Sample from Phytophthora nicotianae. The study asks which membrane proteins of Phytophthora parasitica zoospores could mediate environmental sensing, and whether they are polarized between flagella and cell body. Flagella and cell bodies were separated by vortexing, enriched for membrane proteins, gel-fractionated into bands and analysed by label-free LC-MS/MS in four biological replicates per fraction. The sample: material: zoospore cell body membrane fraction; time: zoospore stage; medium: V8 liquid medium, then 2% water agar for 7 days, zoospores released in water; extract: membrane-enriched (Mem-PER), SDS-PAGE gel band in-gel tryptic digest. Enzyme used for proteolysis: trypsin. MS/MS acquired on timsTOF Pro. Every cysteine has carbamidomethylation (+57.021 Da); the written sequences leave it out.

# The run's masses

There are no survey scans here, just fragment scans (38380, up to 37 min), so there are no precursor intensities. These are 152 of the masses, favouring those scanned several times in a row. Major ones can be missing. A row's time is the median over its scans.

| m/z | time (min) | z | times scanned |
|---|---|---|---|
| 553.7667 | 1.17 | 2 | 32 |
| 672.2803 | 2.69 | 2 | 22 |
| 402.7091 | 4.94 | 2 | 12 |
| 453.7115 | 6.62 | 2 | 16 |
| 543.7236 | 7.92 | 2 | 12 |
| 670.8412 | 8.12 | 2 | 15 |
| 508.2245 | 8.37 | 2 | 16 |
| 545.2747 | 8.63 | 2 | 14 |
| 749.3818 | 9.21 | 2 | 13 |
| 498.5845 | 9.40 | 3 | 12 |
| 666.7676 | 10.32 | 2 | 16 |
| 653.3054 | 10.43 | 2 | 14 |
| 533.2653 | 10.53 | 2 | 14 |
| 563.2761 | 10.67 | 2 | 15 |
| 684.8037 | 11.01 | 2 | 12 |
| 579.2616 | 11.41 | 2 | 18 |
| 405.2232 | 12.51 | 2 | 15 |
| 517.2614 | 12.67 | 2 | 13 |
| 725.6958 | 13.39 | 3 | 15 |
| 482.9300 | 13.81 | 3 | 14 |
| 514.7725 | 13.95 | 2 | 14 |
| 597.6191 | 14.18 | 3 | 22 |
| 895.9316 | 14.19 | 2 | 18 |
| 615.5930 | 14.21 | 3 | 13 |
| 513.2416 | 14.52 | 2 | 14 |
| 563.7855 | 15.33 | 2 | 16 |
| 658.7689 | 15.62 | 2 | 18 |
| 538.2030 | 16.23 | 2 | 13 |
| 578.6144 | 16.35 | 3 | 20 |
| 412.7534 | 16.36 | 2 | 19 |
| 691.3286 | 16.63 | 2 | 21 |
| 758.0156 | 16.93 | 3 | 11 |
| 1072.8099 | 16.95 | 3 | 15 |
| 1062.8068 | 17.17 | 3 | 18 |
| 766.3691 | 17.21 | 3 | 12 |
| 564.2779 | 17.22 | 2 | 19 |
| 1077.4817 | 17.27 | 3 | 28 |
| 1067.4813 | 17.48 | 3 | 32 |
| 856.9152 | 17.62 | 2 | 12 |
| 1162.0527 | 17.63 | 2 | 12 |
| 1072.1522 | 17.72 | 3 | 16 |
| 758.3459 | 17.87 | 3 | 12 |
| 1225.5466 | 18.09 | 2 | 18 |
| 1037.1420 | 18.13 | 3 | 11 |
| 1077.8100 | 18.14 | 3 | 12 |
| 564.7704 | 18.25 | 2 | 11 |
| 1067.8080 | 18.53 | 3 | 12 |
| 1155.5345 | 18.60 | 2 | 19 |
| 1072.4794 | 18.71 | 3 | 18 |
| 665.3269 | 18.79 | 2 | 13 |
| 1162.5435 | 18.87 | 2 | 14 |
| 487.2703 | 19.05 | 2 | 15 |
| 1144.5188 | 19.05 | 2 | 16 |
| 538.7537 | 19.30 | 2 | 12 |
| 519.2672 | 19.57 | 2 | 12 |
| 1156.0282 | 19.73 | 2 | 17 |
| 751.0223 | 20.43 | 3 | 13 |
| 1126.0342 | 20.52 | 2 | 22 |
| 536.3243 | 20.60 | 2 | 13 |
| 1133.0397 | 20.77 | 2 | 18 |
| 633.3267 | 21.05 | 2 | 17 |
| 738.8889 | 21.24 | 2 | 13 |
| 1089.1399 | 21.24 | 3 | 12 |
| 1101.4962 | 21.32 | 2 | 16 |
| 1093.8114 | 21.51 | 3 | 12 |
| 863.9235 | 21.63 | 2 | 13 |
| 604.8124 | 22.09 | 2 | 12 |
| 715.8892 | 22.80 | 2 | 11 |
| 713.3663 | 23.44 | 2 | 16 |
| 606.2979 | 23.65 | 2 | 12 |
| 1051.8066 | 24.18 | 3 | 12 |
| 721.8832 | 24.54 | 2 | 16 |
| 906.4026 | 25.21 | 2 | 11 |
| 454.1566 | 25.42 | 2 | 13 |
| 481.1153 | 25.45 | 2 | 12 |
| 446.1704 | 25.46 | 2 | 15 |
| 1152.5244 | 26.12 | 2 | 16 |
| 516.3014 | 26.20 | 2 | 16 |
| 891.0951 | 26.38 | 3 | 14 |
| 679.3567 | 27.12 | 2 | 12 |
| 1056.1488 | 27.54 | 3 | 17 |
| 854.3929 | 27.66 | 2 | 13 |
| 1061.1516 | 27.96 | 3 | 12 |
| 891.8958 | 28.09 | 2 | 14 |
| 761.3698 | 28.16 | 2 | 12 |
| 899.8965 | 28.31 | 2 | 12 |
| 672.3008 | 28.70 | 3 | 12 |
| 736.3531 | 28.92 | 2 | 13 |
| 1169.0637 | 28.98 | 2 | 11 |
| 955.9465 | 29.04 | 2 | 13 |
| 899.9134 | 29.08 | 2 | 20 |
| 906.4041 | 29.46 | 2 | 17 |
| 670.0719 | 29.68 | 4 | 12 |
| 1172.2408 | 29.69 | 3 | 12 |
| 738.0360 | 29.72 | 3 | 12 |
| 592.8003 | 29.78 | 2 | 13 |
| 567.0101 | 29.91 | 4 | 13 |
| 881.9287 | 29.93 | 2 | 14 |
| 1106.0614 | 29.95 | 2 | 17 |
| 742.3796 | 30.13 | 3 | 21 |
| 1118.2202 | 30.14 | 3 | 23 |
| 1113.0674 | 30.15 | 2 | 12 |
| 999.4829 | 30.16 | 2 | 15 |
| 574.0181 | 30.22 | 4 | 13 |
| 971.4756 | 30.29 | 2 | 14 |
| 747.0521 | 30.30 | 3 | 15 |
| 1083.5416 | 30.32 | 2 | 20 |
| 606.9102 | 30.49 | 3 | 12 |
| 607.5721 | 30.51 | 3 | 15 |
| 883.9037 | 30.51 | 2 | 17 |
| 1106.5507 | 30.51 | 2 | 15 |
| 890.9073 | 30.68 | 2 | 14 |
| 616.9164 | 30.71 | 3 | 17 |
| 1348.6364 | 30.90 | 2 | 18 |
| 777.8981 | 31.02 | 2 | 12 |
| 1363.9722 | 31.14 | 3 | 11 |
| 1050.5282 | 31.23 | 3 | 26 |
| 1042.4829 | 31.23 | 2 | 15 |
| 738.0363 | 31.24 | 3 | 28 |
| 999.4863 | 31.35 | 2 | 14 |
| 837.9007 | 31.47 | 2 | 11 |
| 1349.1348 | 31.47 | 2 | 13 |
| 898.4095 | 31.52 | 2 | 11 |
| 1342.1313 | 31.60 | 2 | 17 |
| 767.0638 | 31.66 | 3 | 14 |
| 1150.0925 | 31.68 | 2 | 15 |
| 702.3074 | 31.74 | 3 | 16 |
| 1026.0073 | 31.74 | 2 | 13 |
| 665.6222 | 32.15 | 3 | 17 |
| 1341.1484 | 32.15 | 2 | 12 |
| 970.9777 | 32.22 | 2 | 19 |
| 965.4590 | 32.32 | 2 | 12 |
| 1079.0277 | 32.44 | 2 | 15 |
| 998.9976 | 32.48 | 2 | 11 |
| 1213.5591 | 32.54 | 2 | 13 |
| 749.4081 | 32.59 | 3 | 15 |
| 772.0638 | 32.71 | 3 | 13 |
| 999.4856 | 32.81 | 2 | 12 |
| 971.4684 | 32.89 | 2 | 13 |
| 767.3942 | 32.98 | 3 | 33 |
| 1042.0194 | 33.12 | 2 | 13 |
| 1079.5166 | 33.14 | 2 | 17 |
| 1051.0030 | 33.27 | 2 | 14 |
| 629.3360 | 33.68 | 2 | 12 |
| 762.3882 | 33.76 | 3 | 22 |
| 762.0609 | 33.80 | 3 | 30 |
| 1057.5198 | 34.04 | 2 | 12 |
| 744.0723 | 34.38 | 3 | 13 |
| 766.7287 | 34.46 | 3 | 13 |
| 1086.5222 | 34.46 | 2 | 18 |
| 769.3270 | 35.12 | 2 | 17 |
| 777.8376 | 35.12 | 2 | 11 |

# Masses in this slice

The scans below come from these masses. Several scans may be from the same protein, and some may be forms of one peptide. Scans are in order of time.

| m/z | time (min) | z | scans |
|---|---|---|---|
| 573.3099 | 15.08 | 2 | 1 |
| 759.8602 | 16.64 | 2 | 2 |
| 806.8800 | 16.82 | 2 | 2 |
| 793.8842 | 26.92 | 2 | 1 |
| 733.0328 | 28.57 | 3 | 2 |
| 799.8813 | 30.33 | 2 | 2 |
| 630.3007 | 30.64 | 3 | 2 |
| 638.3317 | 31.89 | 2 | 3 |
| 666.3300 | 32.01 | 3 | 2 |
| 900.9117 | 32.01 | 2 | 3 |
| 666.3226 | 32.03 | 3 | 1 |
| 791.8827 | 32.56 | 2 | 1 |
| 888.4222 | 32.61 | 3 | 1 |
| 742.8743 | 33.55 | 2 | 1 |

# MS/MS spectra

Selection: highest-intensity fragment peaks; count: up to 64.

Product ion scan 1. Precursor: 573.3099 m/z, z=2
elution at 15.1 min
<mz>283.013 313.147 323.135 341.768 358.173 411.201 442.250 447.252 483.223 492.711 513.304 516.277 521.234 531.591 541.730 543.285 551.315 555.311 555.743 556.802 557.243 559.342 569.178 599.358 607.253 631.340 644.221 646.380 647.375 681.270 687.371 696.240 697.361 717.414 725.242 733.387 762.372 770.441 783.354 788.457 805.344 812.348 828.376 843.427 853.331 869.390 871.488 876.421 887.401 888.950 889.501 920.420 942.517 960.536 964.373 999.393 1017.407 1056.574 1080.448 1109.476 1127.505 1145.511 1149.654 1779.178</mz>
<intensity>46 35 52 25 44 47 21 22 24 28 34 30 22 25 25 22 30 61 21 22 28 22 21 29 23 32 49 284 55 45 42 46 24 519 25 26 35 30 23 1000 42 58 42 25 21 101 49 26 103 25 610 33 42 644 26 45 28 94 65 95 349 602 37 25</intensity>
Assigned peaks: 788.457 [y8], 960.536 [y10], 889.501 [y9], 717.414 [y7], 646.380 [y6], 1056.574 [y11-H2O], 871.488 [y9-H2O], 411.201 [b5-H2O], 358.173 [b4], 942.517 [y10-H2O], 770.441 [y8-H2O], 483.223 [b6-NH3], 559.342 [y5]
Suggested sequence: ANATAASLGIEK - 0.99
Protein: phosphoenolpyruvate carboxykinase (ATP) (AM587_10017155, W2N9N6)

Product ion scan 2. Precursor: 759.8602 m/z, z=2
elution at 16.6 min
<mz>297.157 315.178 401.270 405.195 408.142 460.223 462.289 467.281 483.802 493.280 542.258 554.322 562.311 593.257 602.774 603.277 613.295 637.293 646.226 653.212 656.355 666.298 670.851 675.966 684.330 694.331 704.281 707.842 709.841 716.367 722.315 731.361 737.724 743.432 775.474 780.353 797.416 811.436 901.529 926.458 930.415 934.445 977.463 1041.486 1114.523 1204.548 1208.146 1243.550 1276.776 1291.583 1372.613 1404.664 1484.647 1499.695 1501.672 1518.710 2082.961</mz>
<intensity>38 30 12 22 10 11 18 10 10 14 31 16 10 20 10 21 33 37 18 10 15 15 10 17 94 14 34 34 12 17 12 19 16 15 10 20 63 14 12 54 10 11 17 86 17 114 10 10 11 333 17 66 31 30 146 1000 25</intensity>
Assigned peaks: 1518.710 [parent], 1291.583 [y11], 1204.548 [y10], 684.330 [y6], 1041.486 [y9], 1404.664 [y12], 797.416 [y7], 926.458 [y8], 297.157 [b3-H2O], 637.293 [y11-H2O++], 613.295 [y5], 542.258 [y4], 405.195 [y3], 593.257 [b5], 977.463 [b9], 1114.523 [b10], 1372.613 [b12], 460.223 [b4-H2O], 602.774 [y10++], 408.142 [YDE internal], 1243.550 [b11]
Suggested sequence: NLSYDEIAAHEEK - 0.99
Protein: phosphoenolpyruvate carboxykinase (ATP) (AM587_10017155, W2N9N6)

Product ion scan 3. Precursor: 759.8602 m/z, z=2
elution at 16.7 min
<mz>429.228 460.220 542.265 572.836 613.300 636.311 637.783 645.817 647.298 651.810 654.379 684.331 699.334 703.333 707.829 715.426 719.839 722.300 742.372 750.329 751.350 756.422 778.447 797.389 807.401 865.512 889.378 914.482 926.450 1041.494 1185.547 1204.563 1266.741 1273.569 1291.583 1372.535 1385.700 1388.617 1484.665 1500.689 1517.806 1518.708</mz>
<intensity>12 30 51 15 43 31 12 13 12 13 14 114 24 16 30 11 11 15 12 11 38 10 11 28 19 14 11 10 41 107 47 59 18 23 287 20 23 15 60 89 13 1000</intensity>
Same precursor as scan 2 and at about the same time. Shared peaks include that scan's y4, y5, y6, y8, y9, y10 and y11.
Assigned peaks: 1518.708 [parent], 1291.583 [y11], 684.331 [y6], 1041.494 [y9], 1204.563 [y10], 542.265 [y4], 613.300 [y5], 926.450 [y8], 751.350 [parent-NH3++], 460.220 [b4-H2O], 1273.569 [y11-H2O], 722.300 [b6], 637.783 [y11-NH3++], 889.378 [b8-NH3]
Suggested sequence: NLSYDEIAAHEEK - 0.99
Protein: phosphoenolpyruvate carboxykinase (ATP) (AM587_10017155, W2N9N6)

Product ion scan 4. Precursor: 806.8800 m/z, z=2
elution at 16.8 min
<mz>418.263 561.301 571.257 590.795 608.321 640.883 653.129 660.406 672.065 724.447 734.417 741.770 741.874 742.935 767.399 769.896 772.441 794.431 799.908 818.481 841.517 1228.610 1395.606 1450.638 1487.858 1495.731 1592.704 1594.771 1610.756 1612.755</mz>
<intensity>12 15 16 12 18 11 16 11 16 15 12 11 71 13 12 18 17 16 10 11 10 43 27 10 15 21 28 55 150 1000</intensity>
Assigned peaks: 1612.755 [parent], 1395.606 [b12], 418.263 [y4], 767.399 [y7]
Suggested sequence: EAWSDKEAYDVTAK - 0.60 / other - 0.40
Protein: phosphoenolpyruvate carboxykinase (ATP) (AM587_10017155, W2N9N6), if the peptide is right

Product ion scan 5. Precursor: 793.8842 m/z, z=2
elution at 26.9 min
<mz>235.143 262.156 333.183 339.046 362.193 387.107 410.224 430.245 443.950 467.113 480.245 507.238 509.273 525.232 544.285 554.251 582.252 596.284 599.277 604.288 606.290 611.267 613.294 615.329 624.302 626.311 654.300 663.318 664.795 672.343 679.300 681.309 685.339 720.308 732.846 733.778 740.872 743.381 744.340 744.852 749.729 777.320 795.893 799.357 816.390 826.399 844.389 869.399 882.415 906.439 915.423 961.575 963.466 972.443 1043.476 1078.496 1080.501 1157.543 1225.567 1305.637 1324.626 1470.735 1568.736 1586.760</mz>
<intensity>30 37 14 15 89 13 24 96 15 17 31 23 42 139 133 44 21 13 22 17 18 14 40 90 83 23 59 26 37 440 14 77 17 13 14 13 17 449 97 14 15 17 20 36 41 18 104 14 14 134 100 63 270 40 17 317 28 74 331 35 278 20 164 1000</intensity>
Assigned peaks: 1586.760 [parent], 743.381 [y8], 672.343 [y7], 1225.567 [y12], 1078.496 [y11], 1324.626 [y13], 963.466 [y10], 525.232 [YVFD internal], 906.439 [y9], 544.285 [y5], 844.389 [b7], 915.423 [b8], 744.340 [y14++], 430.245 [y4], 615.329 [y6], 624.302 [b5], 1157.543 [b11], 654.300 [y13-NH3++], 509.273 [b4], 816.390 [a7], 613.294 [y12++], 972.443 [b9], 262.156 [y2], 235.143 [a2], 663.318 [b6-H2O], 606.290 [b5-H2O], 1043.476 [b10], 604.288 [y12-H2O++], 333.183 [y3]
Suggested sequence: VYVFDGYAGANPASR - 0.99
Protein: phosphoenolpyruvate carboxykinase (ATP) (AM587_10017155, W2N9N6)

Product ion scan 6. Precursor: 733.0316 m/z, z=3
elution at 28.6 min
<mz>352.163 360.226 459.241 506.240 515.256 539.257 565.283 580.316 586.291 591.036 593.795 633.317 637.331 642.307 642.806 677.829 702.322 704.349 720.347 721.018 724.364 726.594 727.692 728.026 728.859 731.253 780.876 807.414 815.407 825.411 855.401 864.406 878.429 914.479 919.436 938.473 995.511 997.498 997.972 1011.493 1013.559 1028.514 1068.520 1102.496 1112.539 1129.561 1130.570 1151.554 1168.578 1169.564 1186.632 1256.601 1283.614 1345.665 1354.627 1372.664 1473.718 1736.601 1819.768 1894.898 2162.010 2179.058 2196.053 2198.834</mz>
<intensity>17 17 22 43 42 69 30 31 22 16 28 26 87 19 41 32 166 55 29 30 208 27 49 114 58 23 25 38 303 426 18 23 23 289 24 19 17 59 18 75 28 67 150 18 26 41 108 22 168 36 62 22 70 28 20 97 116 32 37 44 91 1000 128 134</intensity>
Assigned peaks: 825.411 [y9], 815.407 [b7], 914.479 [b8], 724.364 [y8], 1168.578 [b11-H2O], 702.322 [b6], 1068.520 [y11], 1473.718 [b13], 1372.664 [b12], 637.331 [y7], 1011.493 [y10], 1283.614 [y13], 539.257 [b5], 1028.514 [b9], 728.859 [b13-NH3++], 1894.898 [b18], 506.240 [y10++], 1129.561 [b10], 807.414 [y9-H2O], 1169.564 [y12], 677.829 [b12-H2O++], 580.316 [y6], 565.283 [b10++], 593.795 [b11++], 1112.539 [b10-NH3], 780.876 [b14++], 919.436 [b17++], 1151.554 [y12-H2O], 642.307 [y13++], 360.226 [y4]
Suggested sequence: HNTSVYLVNTGWTSGGYGVGK - 0.99
Protein: phosphoenolpyruvate carboxykinase (ATP) (AM587_10017155, W2N9N6)

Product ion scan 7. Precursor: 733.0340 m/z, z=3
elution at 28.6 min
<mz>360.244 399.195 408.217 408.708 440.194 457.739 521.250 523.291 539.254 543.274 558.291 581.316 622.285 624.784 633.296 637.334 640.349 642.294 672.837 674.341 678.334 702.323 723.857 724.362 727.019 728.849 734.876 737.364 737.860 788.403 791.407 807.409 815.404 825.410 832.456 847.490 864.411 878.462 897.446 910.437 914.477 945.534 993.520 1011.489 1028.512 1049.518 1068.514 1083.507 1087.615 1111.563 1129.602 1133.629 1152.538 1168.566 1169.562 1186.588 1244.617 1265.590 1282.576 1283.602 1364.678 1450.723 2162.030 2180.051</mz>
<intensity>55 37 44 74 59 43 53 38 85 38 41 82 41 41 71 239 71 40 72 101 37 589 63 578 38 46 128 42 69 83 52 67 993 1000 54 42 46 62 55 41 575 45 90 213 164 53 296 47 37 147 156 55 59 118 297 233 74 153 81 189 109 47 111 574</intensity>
Same precursor as scan 6 and at about the same time. The peaks in common include that scan's y7, y8, y9, y10, y11, y12, y13 and y13++.
Assigned peaks: 825.410 [y9], 815.404 [b7], 702.323 [b6], 724.362 [y8], 914.477 [b8], 1169.562 [y12], 1068.514 [y11], 637.334 [y7], 1186.588 [b11], 1011.489 [y10], 1283.602 [y13], 1028.512 [b9], 1265.590 [y13-H2O], 1111.563 [b10-H2O], 1168.566 [b11-H2O], 1364.678 [y14-H2O], 539.254 [b5], 633.296 [y13-H2O++], 737.860 [b13++ isotope], 807.409 [y9-H2O], 1152.538 [y12-NH3], 440.194 [b4], 897.446 [b8-NH3], 521.250 [b5-H2O], 728.849 [b13-NH3++], 457.739 [b8++], 737.364 [b13++], 910.437 [b17-H2O++], 642.294 [y13++], 523.291 [y5], 727.019 [parent-H2O+++], 399.195 [b7-H2O++], 678.334 [b12-NH3++]
Suggested sequence: HNTSVYLVNTGWTSGGYGVGK - 0.99
Protein: phosphoenolpyruvate carboxykinase (ATP) (AM587_10017155, W2N9N6)

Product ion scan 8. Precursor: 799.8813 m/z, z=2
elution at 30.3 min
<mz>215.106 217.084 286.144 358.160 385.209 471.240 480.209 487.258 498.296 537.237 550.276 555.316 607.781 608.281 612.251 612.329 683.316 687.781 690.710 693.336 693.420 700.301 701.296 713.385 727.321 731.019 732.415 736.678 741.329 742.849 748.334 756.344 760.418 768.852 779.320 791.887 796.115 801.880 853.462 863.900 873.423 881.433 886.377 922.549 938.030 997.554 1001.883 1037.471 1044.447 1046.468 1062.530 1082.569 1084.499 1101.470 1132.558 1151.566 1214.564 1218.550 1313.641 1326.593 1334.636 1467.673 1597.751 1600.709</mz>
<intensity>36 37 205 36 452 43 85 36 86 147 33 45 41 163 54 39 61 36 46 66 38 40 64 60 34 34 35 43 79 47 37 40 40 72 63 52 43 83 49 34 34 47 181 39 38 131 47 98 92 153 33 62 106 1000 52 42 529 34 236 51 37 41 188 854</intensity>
Assigned peaks: 1101.470 [y10], 1214.564 [y11], 385.209 [b4], 1313.641 [y12], 286.144 [b3], 886.377 [y7], 537.237 [y5], 1037.471 [y10-CH4SO], 1044.447 [y9], 498.296 [b5], 480.209 [y4], 713.385 [b8], 555.316 [b6], 607.781 [y11++], 700.301 [y6], 612.329 [b7], 215.106 [b2], 1062.530 [b10]
Suggested sequence: DVAVIGGTWYGGEM(+15.99)K - 0.99
Protein: phosphoenolpyruvate carboxykinase (ATP) (AM587_10017155, W2N9N6)

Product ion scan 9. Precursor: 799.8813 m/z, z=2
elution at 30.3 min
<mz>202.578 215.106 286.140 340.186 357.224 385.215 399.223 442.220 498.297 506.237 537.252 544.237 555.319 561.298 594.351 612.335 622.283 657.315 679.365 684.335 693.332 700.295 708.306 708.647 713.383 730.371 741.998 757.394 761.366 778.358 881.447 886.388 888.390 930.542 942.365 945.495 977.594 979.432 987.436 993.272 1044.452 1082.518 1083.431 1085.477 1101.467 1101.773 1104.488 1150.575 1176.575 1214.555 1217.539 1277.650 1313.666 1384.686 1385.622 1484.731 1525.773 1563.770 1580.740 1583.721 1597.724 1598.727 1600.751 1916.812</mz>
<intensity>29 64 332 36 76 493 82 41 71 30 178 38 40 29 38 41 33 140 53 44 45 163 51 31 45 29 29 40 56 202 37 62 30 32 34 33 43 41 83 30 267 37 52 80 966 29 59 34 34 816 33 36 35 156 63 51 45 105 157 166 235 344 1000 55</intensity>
Same precursor as scan 8 and at about the same time. The peaks in common include scan 8's b6, b7, b8, y6, y7, y9, y10 and y11.
Assigned peaks: 1101.467 [y10], 1214.555 [y11], 385.215 [b4], 286.140 [b3], 1044.452 [y9], 700.295 [y6], 1384.686 [y13], 657.315 [y12++], 987.436 [y8], 498.297 [b5], 215.106 [b2], 886.388 [y7], 713.383 [b8], 684.335 [y13-NH3++], 612.335 [b7], 555.319 [b6], 881.447 [b9-H2O], 1176.575 [b12]
Suggested sequence: DVAVIGGTWYGGEM(+15.99)K - 0.99
Protein: phosphoenolpyruvate carboxykinase (ATP) (AM587_10017155, W2N9N6)

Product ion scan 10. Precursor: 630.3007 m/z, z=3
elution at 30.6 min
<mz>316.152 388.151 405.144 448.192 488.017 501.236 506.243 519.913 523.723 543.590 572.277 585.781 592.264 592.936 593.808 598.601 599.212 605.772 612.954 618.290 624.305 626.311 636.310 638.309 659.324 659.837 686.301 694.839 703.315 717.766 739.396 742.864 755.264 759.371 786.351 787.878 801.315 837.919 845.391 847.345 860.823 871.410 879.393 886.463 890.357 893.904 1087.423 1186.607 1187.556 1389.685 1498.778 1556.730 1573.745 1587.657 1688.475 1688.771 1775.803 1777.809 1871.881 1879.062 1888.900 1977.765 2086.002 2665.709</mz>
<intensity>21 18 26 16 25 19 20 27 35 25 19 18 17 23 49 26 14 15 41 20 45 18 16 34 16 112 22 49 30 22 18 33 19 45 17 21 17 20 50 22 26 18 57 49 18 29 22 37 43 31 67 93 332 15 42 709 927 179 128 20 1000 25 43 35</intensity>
Assigned peaks: 1888.900 [parent], 1775.803 [y16], 1688.771 [y15], 1573.745 [y14], 1556.730 [y14-NH3], 879.393 [y16-H2O++], 593.808 [y10++], 694.839 [y12++], 886.463 [y8], 624.305 [parent-H2O+++], 1186.607 [y10], 703.315 [b7], 316.152 [b3], 572.277 [b6], 501.236 [b5], 739.396 [y7], 388.151 [SDGQ internal], 626.311 [y6], 659.324 [y11++]
Suggested sequence: LSDGQAMYHFLSGYTAK - 0.99
Protein: phosphoenolpyruvate carboxykinase (ATP) (AM587_10017155, W2N9N6)

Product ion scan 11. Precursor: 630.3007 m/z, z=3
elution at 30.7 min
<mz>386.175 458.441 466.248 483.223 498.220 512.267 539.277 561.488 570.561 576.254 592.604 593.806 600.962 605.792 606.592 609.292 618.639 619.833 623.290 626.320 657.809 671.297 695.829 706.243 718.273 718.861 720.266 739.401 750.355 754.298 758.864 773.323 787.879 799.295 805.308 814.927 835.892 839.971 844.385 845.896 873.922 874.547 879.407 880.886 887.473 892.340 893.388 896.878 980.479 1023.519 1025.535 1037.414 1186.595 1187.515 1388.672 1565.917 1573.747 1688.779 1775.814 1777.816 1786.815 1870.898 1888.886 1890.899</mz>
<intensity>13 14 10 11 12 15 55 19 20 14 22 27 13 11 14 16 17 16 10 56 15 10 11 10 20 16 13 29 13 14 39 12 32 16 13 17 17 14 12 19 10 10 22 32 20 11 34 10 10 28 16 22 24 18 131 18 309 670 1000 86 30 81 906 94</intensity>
Same precursor as scan 10 and at about the same time. Shared peaks include scan 10's y6, y7, y10, y10++, y14, y15 and y16.
Assigned peaks: 1775.814 [y16], 1888.886 [parent], 1688.779 [y15], 1573.747 [y14], 1388.672 [y12], 626.320 [y6], 539.277 [y5], 758.864 [y13++], 739.401 [y7], 1023.519 [y9], 593.806 [y10++], 1186.595 [y10], 879.407 [y16-H2O++], 835.892 [y15-H2O++], 609.292 [y6-NH3], 512.267 [y9++], 750.355 [y13-NH3++], 483.223 [b5-H2O], 623.290 [b11-H2O++]
Suggested sequence: LSDGQAMYHFLSGYTAK - 0.99
Protein: phosphoenolpyruvate carboxykinase (ATP) (AM587_10017155, W2N9N6)

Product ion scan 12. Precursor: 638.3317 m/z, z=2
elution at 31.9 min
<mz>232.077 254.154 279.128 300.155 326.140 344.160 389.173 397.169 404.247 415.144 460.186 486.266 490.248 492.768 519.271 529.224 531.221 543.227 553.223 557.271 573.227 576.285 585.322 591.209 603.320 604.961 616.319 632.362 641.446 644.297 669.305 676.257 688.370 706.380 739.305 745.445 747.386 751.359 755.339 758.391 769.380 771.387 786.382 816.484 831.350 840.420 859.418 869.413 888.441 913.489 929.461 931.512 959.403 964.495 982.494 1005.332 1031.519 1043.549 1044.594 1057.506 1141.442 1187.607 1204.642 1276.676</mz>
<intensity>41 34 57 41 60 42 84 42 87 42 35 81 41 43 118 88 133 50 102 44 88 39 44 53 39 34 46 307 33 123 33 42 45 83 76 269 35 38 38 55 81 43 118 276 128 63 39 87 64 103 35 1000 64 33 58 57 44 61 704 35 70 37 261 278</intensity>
Assigned peaks: 931.512 [y9], 1044.594 [y10], 632.362 [y6], 816.484 [y8], 745.445 [y7], 1204.642 [y11], 531.221 [b5], 644.297 [b6], 519.271 [y5], 913.489 [y9-H2O], 404.247 [y4], 300.155 [IDA internal], 232.077 [b2], 1187.607 [y11-NH3], 460.186 [b4]
Suggested sequence: ACIDAILDGSIK - 0.99
Protein: phosphoenolpyruvate carboxykinase (ATP) (AM587_10017155, W2N9N6)

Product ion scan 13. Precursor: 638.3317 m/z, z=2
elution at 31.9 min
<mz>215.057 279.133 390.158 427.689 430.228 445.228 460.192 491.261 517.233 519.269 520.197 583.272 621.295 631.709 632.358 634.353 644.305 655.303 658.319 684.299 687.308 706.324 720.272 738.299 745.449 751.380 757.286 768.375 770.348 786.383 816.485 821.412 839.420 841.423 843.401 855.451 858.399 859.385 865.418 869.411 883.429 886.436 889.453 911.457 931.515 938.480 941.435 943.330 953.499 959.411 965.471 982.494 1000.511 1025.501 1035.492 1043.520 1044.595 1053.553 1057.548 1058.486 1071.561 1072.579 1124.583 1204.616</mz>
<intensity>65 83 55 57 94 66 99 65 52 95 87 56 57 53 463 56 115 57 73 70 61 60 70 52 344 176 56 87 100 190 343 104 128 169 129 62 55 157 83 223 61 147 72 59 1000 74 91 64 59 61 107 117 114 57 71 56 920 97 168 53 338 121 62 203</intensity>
The same precursor as scan 12 and at about the same time. The peaks in common include that scan's b6, y5, y6, y7, y8, y9, y10 and y11.
Assigned peaks: 931.515 [y9], 1044.595 [y10], 632.358 [y6], 745.449 [y7], 816.485 [y8], 1204.616 [y11], 644.305 [b6], 460.192 [b4], 519.269 [y5]
Suggested sequence: ACIDAILDGSIK - 0.99
Protein: phosphoenolpyruvate carboxykinase (ATP) (AM587_10017155, W2N9N6)

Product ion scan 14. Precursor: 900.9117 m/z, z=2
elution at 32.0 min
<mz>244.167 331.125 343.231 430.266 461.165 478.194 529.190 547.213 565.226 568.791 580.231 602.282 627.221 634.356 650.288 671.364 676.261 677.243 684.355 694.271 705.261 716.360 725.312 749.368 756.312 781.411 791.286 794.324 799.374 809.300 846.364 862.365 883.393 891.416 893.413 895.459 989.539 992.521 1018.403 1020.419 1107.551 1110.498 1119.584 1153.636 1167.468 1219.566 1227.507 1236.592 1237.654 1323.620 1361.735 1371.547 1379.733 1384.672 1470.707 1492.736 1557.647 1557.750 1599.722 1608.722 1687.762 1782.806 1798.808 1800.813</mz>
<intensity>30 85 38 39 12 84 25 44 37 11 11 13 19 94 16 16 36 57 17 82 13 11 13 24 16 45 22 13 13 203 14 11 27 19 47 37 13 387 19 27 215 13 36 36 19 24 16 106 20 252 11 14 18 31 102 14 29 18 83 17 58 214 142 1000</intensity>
Assigned peaks: 1800.813 [parent], 992.521 [y9], 1323.620 [y12], 1107.551 [y10], 809.300 [b7], 1236.592 [y11], 1470.707 [y13], 634.356 [y6], 331.125 [b3], 478.194 [b4], 1599.722 [y14], 694.271 [b6], 677.243 [b6-NH3], 547.213 [b5-H2O], 430.266 [y4], 343.231 [y3], 565.226 [b5], 895.459 [y8], 676.261 [b6-H2O], 244.167 [y2], 1557.647 [b14], 1219.566 [y11-NH3], 791.286 [b7-H2O], 1167.468 [b10], 1371.547 [b12], 461.165 [b4-NH3]
Suggested sequence: NSEFSEDPNFGFSVPK - 0.99
Protein: phosphoenolpyruvate carboxykinase (ATP) (AM587_10017155, W2N9N6)

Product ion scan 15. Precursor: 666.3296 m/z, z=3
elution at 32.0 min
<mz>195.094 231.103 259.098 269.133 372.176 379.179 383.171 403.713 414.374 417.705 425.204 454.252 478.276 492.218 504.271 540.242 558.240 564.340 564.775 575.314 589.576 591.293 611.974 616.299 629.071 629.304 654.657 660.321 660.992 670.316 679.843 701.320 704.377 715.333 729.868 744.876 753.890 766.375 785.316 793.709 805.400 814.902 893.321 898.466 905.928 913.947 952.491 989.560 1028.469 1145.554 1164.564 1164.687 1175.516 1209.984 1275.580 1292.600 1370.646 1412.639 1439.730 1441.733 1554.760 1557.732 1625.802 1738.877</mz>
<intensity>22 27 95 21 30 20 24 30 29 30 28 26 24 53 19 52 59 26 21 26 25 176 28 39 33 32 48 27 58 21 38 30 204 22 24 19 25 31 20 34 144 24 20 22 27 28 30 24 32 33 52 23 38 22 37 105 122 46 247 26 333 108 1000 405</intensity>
Assigned peaks: 1625.802 [y14], 1738.877 [y15], 1554.760 [y13], 1439.730 [y12], 704.377 [y6], 591.293 [y5], 558.240 [b5], 492.218 [y4], 1164.564 [y10], 1175.516 [b10-NH3], 1275.580 [b11-H2O], 1028.469 [b9-NH3], 372.176 [b3], 952.491 [y8], 425.204 [b4-H2O], 660.321 [parent-H2O+++], 744.876 [b13-NH3++]
Suggested sequence: EEIADFKPDFTIVNACK - 0.99
Protein: phosphoenolpyruvate carboxykinase (ATP) (AM587_10017155, W2N9N6)

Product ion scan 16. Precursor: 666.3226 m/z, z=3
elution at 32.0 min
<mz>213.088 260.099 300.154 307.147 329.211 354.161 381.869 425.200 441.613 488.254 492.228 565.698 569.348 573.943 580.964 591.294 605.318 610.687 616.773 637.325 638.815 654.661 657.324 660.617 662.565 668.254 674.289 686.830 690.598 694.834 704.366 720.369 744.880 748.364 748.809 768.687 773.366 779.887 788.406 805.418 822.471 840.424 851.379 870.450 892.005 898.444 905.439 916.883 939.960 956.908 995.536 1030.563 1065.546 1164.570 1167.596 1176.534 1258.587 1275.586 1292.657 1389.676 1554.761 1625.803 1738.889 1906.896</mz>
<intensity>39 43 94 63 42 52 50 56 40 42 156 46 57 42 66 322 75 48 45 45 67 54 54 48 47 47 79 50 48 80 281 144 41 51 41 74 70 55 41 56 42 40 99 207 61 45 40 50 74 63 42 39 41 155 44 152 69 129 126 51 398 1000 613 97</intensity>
The same precursor as scan 15 and at about the same time. The peaks in common include that scan's y4, y5, y6, y10, y13, y14 and y15.
Assigned peaks: 1625.803 [y14], 1738.889 [y15], 1554.761 [y13], 591.294 [y5], 704.366 [y6], 492.228 [y4], 1164.570 [y10], 720.369 [y12++], 1275.586 [b11-H2O], 1292.657 [y11], 300.154 [IAD internal], 694.834 [b12-H2O++], 307.147 [y2], 805.418 [y7], 425.200 [b4-H2O], 354.161 [b3-H2O], 1389.676 [b12-NH3], 788.406 [y7-NH3], 744.880 [b13-NH3++], 213.088 [PD internal]
Suggested sequence: EEIADFKPDFTIVNACK - 0.99
Protein: phosphoenolpyruvate carboxykinase (ATP) (AM587_10017155, W2N9N6)

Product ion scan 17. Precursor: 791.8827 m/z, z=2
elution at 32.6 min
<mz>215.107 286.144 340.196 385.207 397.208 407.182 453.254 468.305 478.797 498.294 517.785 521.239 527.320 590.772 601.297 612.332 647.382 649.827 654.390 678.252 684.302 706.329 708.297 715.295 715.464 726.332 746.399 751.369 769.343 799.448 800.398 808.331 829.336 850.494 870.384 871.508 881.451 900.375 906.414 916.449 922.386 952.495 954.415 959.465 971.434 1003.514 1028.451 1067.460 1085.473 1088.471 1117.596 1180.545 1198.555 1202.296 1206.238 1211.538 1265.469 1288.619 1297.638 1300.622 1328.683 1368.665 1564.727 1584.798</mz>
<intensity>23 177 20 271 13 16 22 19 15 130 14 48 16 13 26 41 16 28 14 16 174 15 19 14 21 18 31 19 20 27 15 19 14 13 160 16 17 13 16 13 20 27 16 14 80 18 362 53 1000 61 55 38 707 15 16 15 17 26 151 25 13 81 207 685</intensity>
Compared with scan 8, the neutral mass is about 16.00 Da lighter. Recurring here: scan 8's b3, b4, b5 and b7. Shifted by that mass: scan 8's y5 to 521.239, y6 to 684.302, y7 to 870.384, y9 to 1028.451, y10 to 1085.473.
Assigned peaks: 1085.473 [y10], 1198.555 [y11], 1028.451 [y9], 385.207 [b4], 286.144 [b3], 684.302 [y6], 870.384 [y7], 1297.638 [y12], 498.294 [b5], 1368.665 [y13], 971.434 [y8], 1067.460 [y10-H2O], 521.239 [y5], 612.332 [b7], 1180.545 [y11-H2O], 881.451 [b9-H2O], 954.415 [y8-NH3], 590.772 [y11-H2O++]
Suggested sequence: DVAVIGGTWYGGEMK - 0.99
Protein: phosphoenolpyruvate carboxykinase (ATP) (AM587_10017155, W2N9N6)

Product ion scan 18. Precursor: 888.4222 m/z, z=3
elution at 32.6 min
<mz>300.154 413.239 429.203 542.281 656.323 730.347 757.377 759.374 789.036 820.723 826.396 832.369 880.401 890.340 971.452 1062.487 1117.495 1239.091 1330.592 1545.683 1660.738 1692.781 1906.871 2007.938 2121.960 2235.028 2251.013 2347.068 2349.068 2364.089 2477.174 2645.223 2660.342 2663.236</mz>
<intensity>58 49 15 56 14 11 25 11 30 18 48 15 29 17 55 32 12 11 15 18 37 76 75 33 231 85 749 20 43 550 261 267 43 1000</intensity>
Assigned peaks: 2663.236 [parent], 2251.013 [y19], 2364.089 [y20], 2477.174 [y21], 2121.960 [y18], 1692.781 [b15], 1906.871 [y16], 300.154 [b3], 542.281 [b5], 971.452 [y8], 413.239 [b4], 826.396 [y21+++], 1660.738 [y14], 2007.938 [y17], 880.401 [y15++], 757.377 [b7], 2347.068 [y20-NH3], 1545.683 [y13], 656.323 [b6], 1117.495 [y19-NH3++], 1239.091 [y21++], 759.374 [y6]
Suggested sequence: DALLENTFVDSETKEPDFYNTSK - 0.99
Protein: phosphoenolpyruvate carboxykinase (ATP) (AM587_10017155, W2N9N6)

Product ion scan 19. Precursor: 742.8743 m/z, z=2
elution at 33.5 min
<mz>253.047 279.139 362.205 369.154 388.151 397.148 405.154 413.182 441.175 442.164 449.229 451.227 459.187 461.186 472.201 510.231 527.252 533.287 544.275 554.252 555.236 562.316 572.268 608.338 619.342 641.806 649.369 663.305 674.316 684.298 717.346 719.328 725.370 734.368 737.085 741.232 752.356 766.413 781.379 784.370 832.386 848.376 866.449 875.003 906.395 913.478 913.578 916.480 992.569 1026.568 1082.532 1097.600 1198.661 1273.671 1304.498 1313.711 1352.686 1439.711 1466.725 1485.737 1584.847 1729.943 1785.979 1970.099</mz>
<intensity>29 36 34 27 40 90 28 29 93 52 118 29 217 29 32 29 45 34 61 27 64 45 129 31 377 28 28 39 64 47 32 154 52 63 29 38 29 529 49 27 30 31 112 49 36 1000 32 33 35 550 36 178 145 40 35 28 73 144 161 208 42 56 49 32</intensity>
Assigned peaks: 913.478 [y9], 1026.568 [y10], 766.413 [y8], 619.342 [y7], 459.187 [b5], 1097.600 [y11], 719.328 [b7], 1198.661 [y12], 572.268 [b6], 449.229 [y5], 441.175 [b5-H2O], 1352.686 [y14-H2O], 555.236 [b6-NH3], 734.368 [parent-NH3++], 544.275 [a6], 442.164 [b5-NH3], 562.316 [y6], 388.151 [b4], 906.395 [b9-NH3], 362.205 [y4], 554.252 [b6-H2O]
Suggested sequence: NGDTALFFGLSGTGK - 0.99
Protein: phosphoenolpyruvate carboxykinase (ATP) (AM587_10017155, W2N9N6)

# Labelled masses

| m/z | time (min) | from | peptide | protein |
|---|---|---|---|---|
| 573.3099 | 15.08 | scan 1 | ANATAASLGIEK | phosphoenolpyruvate carboxykinase (ATP) (W2N9N6) |
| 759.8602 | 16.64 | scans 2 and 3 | NLSYDEIAAHEEK | phosphoenolpyruvate carboxykinase (ATP) (W2N9N6) |
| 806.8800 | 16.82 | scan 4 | EAWSDKEAYDVTAK (uncertain) | phosphoenolpyruvate carboxykinase (ATP) (W2N9N6), if the peptide is right |
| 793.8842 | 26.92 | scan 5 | VYVFDGYAGANPASR | phosphoenolpyruvate carboxykinase (ATP) (W2N9N6) |
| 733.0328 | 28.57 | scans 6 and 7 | HNTSVYLVNTGWTSGGYGVGK | phosphoenolpyruvate carboxykinase (ATP) (W2N9N6) |
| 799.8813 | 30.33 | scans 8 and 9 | DVAVIGGTWYGGEM(+15.99)K | phosphoenolpyruvate carboxykinase (ATP) (W2N9N6) |
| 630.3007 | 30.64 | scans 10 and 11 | LSDGQAMYHFLSGYTAK | phosphoenolpyruvate carboxykinase (ATP) (W2N9N6) |
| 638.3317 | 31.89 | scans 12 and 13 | ACIDAILDGSIK | phosphoenolpyruvate carboxykinase (ATP) (W2N9N6) |
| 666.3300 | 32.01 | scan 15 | EEIADFKPDFTIVNACK | phosphoenolpyruvate carboxykinase (ATP) (W2N9N6) |
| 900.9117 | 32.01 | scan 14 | NSEFSEDPNFGFSVPK | phosphoenolpyruvate carboxykinase (ATP) (W2N9N6) |
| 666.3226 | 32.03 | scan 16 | EEIADFKPDFTIVNACK | phosphoenolpyruvate carboxykinase (ATP) (W2N9N6) |
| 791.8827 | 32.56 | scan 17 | DVAVIGGTWYGGEMK | phosphoenolpyruvate carboxykinase (ATP) (W2N9N6) |
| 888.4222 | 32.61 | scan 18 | DALLENTFVDSETKEPDFYNTSK | phosphoenolpyruvate carboxykinase (ATP) (W2N9N6) |
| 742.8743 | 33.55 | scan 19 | NGDTALFFGLSGTGK | phosphoenolpyruvate carboxykinase (ATP) (W2N9N6) |

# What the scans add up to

- Scans 1, 2, 3, 5, 6, 7, 8, 9, 10, 11, 12, 13, 14, 15, 16, 17, 18 and 19: 11 peptides of phosphoenolpyruvate carboxykinase (ATP) (AM587_10017155, W2N9N6). These scans cover residues 37-48, 61-73, 143-157, 184-200, 224-238, 266-280, 333-355, 400-416, 458-478 and 487-514 of its 569 residues. Scan 4 may belong here too.